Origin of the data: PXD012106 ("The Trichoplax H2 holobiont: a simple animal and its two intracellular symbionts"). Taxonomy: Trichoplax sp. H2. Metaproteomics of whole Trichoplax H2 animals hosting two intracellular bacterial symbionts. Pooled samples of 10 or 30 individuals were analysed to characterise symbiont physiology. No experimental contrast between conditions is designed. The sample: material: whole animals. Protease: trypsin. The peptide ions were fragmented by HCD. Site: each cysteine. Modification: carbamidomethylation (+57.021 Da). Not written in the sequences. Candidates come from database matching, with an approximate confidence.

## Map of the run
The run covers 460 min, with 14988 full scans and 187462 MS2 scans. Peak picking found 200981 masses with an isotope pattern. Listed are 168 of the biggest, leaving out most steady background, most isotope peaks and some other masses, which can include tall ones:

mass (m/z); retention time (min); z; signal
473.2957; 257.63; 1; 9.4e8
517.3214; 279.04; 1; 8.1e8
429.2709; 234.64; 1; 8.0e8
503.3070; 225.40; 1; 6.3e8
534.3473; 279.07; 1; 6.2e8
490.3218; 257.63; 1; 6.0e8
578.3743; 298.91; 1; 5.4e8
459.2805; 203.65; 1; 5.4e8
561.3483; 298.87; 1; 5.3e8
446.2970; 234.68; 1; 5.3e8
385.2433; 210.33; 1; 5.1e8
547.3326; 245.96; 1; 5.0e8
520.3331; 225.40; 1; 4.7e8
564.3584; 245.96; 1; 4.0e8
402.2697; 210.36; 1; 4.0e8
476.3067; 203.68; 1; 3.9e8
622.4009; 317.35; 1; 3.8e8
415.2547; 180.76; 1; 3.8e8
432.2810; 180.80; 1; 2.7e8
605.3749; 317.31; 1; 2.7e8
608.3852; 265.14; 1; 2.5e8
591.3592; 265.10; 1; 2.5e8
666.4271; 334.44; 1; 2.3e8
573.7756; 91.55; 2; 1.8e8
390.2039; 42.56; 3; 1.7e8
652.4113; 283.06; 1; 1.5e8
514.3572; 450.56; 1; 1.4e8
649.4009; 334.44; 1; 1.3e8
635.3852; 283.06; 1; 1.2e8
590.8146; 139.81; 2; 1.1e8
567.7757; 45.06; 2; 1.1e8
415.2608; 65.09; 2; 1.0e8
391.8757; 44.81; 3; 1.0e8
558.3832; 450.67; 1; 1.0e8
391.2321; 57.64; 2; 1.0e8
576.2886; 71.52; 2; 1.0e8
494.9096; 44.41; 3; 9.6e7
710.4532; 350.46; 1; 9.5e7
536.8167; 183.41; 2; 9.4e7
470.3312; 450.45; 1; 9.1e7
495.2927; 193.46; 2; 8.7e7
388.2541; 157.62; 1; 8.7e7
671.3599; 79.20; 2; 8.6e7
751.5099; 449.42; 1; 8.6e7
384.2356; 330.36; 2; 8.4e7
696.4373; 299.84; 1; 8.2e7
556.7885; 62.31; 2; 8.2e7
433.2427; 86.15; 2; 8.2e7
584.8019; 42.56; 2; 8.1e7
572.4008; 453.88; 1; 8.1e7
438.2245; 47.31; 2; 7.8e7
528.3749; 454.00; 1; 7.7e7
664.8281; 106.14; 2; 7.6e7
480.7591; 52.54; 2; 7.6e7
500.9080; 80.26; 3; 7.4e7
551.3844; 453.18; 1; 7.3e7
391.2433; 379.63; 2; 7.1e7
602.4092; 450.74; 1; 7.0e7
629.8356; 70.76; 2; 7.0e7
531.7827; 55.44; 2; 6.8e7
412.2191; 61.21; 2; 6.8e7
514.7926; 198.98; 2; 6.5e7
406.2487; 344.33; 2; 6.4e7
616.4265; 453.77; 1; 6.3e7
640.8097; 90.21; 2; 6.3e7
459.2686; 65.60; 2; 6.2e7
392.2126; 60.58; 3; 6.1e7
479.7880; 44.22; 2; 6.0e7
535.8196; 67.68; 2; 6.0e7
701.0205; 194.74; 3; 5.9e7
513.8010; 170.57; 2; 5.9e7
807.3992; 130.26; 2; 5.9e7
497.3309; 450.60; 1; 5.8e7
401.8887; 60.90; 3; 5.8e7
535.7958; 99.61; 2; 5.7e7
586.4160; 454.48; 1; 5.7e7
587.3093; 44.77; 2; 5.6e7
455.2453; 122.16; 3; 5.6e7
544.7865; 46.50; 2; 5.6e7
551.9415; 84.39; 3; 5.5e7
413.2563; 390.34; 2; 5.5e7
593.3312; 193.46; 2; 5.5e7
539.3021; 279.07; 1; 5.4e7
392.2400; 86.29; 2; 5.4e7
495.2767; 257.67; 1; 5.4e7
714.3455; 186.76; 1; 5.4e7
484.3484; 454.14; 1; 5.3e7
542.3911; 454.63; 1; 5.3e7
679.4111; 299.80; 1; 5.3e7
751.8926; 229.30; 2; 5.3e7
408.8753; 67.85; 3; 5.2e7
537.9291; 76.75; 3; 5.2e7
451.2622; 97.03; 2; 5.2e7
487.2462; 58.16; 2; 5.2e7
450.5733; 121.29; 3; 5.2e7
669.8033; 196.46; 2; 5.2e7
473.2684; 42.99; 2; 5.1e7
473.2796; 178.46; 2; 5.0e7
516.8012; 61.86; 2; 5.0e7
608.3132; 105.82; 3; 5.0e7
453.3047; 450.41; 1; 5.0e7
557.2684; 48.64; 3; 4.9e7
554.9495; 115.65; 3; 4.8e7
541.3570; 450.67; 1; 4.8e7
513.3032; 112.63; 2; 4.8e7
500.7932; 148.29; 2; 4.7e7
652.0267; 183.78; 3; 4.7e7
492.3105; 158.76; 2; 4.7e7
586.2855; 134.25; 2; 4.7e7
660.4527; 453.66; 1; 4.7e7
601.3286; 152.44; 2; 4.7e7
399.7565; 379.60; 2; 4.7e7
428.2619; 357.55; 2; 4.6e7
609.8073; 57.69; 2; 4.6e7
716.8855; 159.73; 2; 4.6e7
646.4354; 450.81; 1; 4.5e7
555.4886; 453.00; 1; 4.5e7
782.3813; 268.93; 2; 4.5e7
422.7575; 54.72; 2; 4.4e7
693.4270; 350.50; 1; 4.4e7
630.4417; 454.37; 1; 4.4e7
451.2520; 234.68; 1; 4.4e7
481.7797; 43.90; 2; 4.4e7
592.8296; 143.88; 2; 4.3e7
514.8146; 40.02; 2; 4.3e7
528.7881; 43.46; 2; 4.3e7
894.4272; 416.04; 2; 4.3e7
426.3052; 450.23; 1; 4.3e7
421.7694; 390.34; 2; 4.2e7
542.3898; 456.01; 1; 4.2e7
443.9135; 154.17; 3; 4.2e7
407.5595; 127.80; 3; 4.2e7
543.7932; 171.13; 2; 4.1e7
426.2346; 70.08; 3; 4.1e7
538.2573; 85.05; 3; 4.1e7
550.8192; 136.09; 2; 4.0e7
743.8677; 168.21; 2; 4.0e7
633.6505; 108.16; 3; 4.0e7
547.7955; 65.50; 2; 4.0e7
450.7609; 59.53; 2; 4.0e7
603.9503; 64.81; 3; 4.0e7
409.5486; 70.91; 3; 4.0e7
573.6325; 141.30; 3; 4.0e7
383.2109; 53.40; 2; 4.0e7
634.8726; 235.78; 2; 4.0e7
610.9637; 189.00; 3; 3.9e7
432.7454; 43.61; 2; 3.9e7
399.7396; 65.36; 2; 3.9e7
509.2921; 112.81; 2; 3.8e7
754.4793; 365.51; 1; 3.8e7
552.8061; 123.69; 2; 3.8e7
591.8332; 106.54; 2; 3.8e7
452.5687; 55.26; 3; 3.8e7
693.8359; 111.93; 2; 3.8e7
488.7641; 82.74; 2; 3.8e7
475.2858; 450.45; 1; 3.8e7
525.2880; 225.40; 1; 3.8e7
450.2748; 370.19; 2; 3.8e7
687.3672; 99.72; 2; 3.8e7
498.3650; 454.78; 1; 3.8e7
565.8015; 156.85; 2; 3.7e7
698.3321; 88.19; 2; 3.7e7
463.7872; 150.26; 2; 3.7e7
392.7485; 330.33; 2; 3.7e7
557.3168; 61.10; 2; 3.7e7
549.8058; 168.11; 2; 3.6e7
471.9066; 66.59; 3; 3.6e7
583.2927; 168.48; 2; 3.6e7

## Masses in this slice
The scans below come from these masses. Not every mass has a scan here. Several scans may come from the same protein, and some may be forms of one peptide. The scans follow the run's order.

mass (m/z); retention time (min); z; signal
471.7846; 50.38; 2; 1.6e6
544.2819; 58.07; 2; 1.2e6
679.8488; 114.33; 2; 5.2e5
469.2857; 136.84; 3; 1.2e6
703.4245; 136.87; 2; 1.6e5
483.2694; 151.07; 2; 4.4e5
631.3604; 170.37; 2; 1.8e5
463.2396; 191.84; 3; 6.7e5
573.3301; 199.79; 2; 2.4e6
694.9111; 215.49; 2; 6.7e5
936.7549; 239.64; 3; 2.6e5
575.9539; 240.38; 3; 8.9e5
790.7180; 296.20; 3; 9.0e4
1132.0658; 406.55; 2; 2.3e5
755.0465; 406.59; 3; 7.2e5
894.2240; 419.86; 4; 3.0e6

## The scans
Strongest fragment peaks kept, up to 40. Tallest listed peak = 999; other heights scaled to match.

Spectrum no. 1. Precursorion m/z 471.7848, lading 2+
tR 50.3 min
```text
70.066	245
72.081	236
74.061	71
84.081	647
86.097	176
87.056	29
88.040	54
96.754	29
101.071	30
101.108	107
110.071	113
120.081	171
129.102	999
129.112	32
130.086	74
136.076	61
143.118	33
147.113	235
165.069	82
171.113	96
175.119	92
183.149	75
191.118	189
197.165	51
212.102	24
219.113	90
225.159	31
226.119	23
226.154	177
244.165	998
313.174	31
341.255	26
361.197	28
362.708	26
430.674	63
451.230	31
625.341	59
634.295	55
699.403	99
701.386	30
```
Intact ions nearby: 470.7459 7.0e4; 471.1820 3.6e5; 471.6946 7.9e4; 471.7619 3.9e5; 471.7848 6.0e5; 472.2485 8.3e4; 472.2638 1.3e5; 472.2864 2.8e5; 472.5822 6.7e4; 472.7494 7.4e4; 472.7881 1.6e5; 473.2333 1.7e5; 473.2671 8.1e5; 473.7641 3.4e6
Assignment: KIVSVGDPK (firm, 99%)
Peak labels: 147.113 y1; 244.165 y2; 701.386 y7; 341.255 b3; 699.403 b7; 129.102 y1-H2O; 130.086 y1-NH3; 226.154 y2-H2O; 225.159 b2-NH3; 101.108 a1; 70.066 imm P; 72.081 imm V; 84.081 imm K-NH3; 86.097 imm L/I; 88.040 imm D

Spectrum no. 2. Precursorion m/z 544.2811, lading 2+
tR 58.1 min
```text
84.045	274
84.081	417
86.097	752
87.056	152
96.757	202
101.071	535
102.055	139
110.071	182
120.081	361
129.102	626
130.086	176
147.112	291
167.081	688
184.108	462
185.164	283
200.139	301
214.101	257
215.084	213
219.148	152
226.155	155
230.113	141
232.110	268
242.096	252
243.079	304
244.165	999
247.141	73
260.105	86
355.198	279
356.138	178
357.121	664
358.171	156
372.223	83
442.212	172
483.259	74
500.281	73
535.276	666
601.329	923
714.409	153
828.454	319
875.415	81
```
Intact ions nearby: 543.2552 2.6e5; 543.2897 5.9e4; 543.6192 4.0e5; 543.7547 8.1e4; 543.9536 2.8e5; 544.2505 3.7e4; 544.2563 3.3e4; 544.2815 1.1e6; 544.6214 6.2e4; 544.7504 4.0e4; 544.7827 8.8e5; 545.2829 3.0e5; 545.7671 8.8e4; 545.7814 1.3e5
Assignment: QMNITQQPK (firm, 99%)
Peak labels: 147.112 y1; 244.165 y2; 372.223 y3; 500.281 y4; 601.329 y5; 714.409 y6; 828.454 y7; 260.105 b2; 129.102 y1-H2O; 130.086 y1-NH3; 226.155 y2-H2O; 355.198 y3-NH3; 483.259 y4-NH3; 242.096 b2-H2O; 243.079 b2-NH3; 356.138 b3-H2O; 357.121 b3-NH3; 101.071 a1; 232.110 a2; 535.276 p-H2O 2+; 230.113 internal TQ; 358.171 internal TQQ; 84.045 imm Q-NH3; 84.081 imm K-NH3; 86.097 imm L/I; 87.056 imm N

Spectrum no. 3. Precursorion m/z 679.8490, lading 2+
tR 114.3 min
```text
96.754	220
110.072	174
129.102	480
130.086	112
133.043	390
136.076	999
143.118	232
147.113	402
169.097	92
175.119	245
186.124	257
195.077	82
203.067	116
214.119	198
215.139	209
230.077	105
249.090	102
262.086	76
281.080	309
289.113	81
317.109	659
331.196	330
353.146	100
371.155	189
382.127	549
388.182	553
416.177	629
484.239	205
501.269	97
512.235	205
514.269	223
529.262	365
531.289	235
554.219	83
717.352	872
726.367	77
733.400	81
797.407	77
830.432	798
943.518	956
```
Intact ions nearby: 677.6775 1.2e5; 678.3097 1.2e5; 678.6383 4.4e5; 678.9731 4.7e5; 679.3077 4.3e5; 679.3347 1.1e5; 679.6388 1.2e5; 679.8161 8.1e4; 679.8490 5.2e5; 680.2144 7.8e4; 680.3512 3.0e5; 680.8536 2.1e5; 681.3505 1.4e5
Assignment: SDNVLLGENGNVK (firm, 99%)
Peak labels: 147.113 y1; 531.289 y5; 717.352 y7; 830.432 y8; 943.518 y9; 203.067 b2; 317.109 b3; 416.177 b4; 529.262 b5; 129.102 y1-H2O; 130.086 y1-NH3; 512.235 b5-NH3; 289.113 a3; 388.182 a4; 501.269 a5; 186.124 internal NV-CO; 214.119 internal NV; 230.077 internal DN

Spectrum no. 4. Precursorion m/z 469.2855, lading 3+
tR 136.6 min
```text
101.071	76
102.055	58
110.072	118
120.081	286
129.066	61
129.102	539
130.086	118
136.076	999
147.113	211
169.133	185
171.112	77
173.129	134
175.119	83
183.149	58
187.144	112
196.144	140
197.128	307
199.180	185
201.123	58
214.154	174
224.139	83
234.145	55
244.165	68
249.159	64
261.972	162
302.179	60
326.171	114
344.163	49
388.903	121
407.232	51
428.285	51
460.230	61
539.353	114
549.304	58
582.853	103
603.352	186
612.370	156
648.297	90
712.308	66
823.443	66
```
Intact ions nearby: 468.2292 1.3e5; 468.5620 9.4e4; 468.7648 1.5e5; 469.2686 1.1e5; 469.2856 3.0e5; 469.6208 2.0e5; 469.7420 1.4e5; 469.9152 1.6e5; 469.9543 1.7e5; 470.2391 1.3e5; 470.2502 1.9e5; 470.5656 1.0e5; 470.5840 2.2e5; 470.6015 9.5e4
Assignment: QLPVEVKPSPLAK (good, 90%)
Peak labels: 147.113 y1; 428.285 y4; 612.370 y6; 582.853 y11 2+; 388.903 y11 3+; 129.102 y1-H2O; 130.086 y1-NH3; 201.123 y2-NH3; 249.159 y5-H2O 2+; 224.139 b2-H2O; 549.304 b5-H2O; 101.071 a1; 214.154 a2; 326.171 internal PVE; 102.055 imm E

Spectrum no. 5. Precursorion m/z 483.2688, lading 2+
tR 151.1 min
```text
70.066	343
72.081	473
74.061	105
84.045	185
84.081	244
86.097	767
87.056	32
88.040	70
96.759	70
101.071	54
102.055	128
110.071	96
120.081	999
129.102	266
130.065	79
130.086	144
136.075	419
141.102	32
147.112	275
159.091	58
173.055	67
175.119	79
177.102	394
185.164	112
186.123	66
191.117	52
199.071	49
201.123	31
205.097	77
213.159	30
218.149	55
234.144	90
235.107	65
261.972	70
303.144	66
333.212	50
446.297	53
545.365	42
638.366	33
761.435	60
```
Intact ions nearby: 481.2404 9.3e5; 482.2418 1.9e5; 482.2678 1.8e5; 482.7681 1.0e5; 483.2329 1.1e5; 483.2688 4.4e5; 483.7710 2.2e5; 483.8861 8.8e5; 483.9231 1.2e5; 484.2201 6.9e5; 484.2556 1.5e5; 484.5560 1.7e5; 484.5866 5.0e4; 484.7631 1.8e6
Assignment: GFTDVIVSK (firm, 99%)
Peak labels: 147.112 y1; 234.144 y2; 333.212 y3; 446.297 y4; 545.365 y5; 761.435 y7; 205.097 b2; 129.102 y1-H2O; 130.086 y1-NH3; 177.102 a2; 185.164 internal VI-CO; 213.159 internal VI; 72.081 imm V; 74.061 imm T; 84.081 imm K-NH3; 86.097 imm L/I; 88.040 imm D; 120.081 imm F

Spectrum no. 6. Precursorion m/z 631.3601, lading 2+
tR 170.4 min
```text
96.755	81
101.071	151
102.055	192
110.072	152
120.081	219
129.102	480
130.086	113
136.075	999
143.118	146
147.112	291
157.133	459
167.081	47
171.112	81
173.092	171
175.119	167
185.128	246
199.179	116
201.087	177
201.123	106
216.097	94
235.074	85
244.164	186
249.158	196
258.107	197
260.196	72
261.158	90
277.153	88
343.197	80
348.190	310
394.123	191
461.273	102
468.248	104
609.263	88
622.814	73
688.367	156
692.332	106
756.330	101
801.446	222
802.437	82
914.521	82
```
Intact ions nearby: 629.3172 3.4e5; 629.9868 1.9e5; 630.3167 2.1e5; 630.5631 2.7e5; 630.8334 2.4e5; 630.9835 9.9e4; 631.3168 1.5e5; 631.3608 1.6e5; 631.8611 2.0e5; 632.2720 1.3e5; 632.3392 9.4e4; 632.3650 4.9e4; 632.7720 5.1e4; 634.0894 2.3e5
Assignment: ALYLIATNGTPK (firm, 99%)
Peak labels: 147.112 y1; 244.164 y2; 688.367 y7; 801.446 y8; 914.521 y9; 185.128 b2; 348.190 b3; 461.273 b4; 129.102 y1-H2O; 130.086 y1-NH3; 157.133 a2; 173.092 internal AT; 216.097 internal TN; 249.158 internal LY-CO; 277.153 internal LY; 136.075 imm Y

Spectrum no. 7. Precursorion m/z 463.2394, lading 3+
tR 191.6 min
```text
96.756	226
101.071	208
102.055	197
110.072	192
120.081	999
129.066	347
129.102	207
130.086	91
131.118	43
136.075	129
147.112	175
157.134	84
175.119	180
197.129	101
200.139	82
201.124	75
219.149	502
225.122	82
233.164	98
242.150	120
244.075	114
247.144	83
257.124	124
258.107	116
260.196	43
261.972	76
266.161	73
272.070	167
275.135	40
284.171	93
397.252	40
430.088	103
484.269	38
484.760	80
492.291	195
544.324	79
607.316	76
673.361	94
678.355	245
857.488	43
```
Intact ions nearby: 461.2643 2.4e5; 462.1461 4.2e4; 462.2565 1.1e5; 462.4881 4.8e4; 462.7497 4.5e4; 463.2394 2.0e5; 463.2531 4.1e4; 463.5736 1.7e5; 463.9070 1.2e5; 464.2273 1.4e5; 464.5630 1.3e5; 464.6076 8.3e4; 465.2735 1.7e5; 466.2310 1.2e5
Assignment: ECLQALEFLHK (firm, 98%)
Peak labels: 147.112 y1; 284.171 y2; 397.252 y3; 544.324 y4; 673.361 y5; 857.488 y7; 129.102 y1-H2O; 130.086 y1-NH3; 266.161 y2-H2O; 484.269 y8-H2O 2+; 484.760 y8-NH3 2+; 272.070 b2-H2O; 102.055 a1; 101.071 imm Q; 110.072 imm H; 120.081 imm F

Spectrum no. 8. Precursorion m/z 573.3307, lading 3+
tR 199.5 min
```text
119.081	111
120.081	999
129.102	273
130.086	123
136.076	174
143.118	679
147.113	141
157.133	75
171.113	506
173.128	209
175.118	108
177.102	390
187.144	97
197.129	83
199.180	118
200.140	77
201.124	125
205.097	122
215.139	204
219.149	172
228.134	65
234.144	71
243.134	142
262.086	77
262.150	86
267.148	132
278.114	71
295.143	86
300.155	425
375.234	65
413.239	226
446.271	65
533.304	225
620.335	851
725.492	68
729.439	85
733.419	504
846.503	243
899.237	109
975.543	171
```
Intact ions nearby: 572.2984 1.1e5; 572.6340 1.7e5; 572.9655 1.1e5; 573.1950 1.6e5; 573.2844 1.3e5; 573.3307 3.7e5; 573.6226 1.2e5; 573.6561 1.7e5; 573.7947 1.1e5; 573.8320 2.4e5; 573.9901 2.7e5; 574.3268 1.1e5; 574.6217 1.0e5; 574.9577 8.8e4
Assignment: unidentified

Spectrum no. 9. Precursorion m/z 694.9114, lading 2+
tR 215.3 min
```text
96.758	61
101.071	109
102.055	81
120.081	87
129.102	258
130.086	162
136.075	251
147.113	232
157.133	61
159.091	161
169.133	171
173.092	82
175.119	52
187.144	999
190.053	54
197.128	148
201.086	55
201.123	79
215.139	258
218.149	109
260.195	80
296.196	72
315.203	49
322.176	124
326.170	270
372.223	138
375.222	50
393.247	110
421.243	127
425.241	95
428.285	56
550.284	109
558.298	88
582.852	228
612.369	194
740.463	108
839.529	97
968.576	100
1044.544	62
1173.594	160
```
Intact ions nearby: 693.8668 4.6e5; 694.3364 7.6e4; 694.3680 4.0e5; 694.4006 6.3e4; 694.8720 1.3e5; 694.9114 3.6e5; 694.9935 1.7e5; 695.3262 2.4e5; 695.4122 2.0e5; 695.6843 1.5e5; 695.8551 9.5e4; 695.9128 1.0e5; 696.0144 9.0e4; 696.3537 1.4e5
Compared with scan 4, the neutral mass is about 17.03 Da lighter. Recurring here: scan 4's y1, y4, y6 and y11 2+.
Assignment: [-17.0265]-QLPVEVKPSPLAK (firm, 99%)
Peak labels: 147.113 y1; 218.149 y2; 428.285 y4; 612.369 y6; 740.463 y7; 839.529 y8; 968.576 y9; 582.852 y11 2+; 322.176 b3; 421.243 b4; 550.284 b5; 129.102 y1-H2O; 130.086 y1-NH3; 201.123 y2-NH3; 197.128 a2; 393.247 a4; 326.170 internal PVE; 425.241 internal PVEV; 101.071 imm Q; 102.055 imm E

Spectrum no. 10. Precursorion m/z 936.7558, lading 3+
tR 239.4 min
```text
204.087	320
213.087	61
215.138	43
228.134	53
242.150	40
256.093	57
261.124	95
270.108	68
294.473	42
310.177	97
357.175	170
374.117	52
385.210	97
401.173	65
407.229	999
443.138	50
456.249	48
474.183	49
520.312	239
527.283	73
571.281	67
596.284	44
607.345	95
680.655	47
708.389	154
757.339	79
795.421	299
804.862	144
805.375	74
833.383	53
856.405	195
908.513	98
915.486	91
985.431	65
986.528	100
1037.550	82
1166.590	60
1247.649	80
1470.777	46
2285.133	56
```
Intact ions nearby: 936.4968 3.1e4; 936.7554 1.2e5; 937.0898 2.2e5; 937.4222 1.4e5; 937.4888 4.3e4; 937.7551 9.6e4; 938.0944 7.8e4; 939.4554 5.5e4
Assignment: AVVDADEGVESAGPDDDEELSTSLPYK (firm, 99%)
Peak labels: 310.177 y2; 407.229 y3; 520.312 y4; 607.345 y5; 708.389 y6; 795.421 y7; 908.513 y8; 1037.550 y9; 1166.590 y10; 804.862 y14 2+; 833.383 y15 2+; 385.210 b4; 456.249 b5; 571.281 b6; 757.339 b8; 856.405 b9; 985.431 b10; 213.087 internal PD; 261.124 internal PY; 270.108 internal GPD; 374.117 internal DEE; 443.138 internal PDDD

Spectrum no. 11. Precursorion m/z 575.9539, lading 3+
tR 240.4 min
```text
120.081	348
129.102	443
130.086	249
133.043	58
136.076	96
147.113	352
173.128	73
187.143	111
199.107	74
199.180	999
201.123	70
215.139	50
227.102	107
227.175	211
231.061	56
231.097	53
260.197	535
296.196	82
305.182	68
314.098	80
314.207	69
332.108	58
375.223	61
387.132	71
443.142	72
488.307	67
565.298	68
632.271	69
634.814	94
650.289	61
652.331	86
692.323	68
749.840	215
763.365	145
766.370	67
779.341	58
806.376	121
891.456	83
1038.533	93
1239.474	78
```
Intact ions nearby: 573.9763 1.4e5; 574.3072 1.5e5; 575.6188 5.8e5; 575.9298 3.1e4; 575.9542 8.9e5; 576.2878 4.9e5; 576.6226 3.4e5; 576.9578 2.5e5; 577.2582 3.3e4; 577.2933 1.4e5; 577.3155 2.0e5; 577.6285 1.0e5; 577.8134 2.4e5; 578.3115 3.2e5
Assignment: LISLPECFNSPYGTK (firm, 99%)
Peak labels: 147.113 y1; 305.182 y3; 565.298 y5; 652.331 y6; 766.370 y7; 650.289 y11 2+; 227.175 b2; 314.207 b3; 129.102 y1-H2O; 130.086 y1-NH3; 296.196 b3-H2O; 199.180 a2; 173.128 internal IS-CO; 199.107 internal PE-CO; 201.123 internal IS; 227.102 internal PE; 387.132 internal PEC; 120.081 imm F; 133.043 imm C(cam); 136.076 imm Y

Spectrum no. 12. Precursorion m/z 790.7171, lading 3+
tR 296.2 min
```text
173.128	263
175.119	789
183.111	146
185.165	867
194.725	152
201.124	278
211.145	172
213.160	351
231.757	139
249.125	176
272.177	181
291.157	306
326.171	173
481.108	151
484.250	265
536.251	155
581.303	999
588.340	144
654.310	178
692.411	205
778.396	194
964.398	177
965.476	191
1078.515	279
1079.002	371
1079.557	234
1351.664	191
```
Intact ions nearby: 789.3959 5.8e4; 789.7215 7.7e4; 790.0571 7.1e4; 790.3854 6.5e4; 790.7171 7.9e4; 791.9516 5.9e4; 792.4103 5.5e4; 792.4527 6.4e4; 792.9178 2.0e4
Assignment: unknown

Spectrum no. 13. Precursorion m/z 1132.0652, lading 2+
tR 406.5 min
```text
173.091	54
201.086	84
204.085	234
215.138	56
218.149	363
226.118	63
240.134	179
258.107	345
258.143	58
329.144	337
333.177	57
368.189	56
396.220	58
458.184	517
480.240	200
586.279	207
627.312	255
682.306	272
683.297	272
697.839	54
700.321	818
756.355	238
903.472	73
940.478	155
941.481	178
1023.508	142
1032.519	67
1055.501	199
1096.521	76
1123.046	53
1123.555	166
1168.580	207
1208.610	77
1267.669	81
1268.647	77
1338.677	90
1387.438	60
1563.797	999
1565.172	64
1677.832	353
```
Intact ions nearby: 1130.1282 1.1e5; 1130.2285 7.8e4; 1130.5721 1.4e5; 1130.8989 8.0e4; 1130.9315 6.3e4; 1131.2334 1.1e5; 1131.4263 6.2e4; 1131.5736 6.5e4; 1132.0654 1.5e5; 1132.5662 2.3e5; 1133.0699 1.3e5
Assignment: AEQEKNPQAVIDALEFFDAK (firm, 99%)
Peak labels: 218.149 y2; 333.177 y3; 480.240 y4; 627.312 y5; 756.355 y6; 940.478 y8; 1055.501 y9; 1168.580 y10; 1267.669 y11; 1338.677 y12; 1563.797 y14; 1677.832 y15; 903.472 y16 2+; 1096.521 y19 2+; 201.086 b2; 329.144 b3; 458.184 b4; 586.279 b5; 700.321 b6; 1208.610 b11; 697.839 b13 2+; 1023.508 b18 2+; 682.306 b6-H2O; 683.297 b6-NH3; 173.091 a2; 1123.046 p-H2O 2+; 1123.555 p-NH3 2+; 226.118 internal PQ; 240.134 internal EK-H2O; 258.107 internal EQ; 258.143 internal EK; 396.220 internal PQAV; 941.481 y8 iso1

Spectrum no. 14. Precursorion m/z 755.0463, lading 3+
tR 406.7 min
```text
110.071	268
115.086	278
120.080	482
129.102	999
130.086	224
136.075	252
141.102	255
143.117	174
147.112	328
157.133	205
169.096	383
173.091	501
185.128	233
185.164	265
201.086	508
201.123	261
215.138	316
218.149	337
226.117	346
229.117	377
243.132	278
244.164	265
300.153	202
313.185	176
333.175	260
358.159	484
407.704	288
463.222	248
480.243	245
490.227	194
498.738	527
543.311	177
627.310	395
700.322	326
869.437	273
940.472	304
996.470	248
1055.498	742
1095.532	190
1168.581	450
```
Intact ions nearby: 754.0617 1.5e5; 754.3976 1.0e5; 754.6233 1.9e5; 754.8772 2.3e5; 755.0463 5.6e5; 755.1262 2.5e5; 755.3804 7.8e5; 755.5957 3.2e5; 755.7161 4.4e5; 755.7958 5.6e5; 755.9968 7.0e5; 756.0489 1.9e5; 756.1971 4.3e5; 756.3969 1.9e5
The same neutral mass as scan 13, in a different charge state and at about the same time. Recurring here: scan 13's b6, y2, y3, y4, y5, y8, y9 and y10.
Assignment: AEQEKNPQAVIDALEFFDAK (firm, 99%)
Peak labels: 147.112 y1; 218.149 y2; 333.175 y3; 480.243 y4; 627.310 y5; 869.437 y7; 940.472 y8; 1055.498 y9; 1168.581 y10; 201.086 b2; 700.322 b6; 463.222 b8 2+; 996.470 b9; 498.738 b9 2+; 1095.532 b10; 129.102 y1-H2O; 130.086 y1-NH3; 201.123 y2-NH3; 490.227 b9-NH3 2+; 173.091 a2; 157.133 internal AL-CO; 185.128 internal AL; 215.138 internal LE-CO; 226.117 internal PQ; 229.117 internal ID; 243.132 internal LE; 300.153 internal IDA; 120.080 imm F

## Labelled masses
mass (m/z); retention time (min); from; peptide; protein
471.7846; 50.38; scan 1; KIVSVGDPK; non-specific serine/threonine protein kinase (B3RM32)
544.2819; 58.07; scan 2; QMNITQQPK; non-specific serine/threonine protein kinase (B3RM32)
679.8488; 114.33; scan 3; SDNVLLGENGNVK; non-specific serine/threonine protein kinase (B3RM32)
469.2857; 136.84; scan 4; QLPVEVKPSPLAK; non-specific serine/threonine protein kinase (B3RM32)
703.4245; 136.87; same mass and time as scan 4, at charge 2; QLPVEVKPSPLAK; non-specific serine/threonine protein kinase (B3RM32)
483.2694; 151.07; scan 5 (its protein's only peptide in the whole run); GFTDVIVSK; Amino acid permease/ SLC12A domain-containing protein (B3S7F4) (rests on one peptide)
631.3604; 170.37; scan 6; ALYLIATNGTPK; non-specific serine/threonine protein kinase (B3RM32)
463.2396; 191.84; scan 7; ECLQALEFLHK; non-specific serine/threonine protein kinase (B3RM32)
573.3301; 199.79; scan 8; unknown; -
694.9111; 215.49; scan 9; [-17.0265]-QLPVEVKPSPLAK; non-specific serine/threonine protein kinase (B3RM32)
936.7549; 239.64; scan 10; AVVDADEGVESAGPDDDEELSTSLPYK; non-specific serine/threonine protein kinase (B3RM32)
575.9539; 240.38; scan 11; LISLPECFNSPYGTK; omega-amidase (B3RTR0)
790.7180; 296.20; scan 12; unknown; -
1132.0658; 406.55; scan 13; AEQEKNPQAVIDALEFFDAK; non-specific serine/threonine protein kinase (B3RM32)
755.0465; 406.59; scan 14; AEQEKNPQAVIDALEFFDAK; non-specific serine/threonine protein kinase (B3RM32)
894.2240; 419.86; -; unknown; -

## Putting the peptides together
- Scans 1, 2, 3, 4, 6, 7, 9, 10, 13 and 14: 8 peptides of non-specific serine/threonine protein kinase (TRIADDRAFT_52215, B3RM32, Trichoplax adhaerens). These scans cover residues 17-36, 53-79, 116-128, 167-175, 208-216, 280-290, 300-312 and 380-391 of its 428 residues.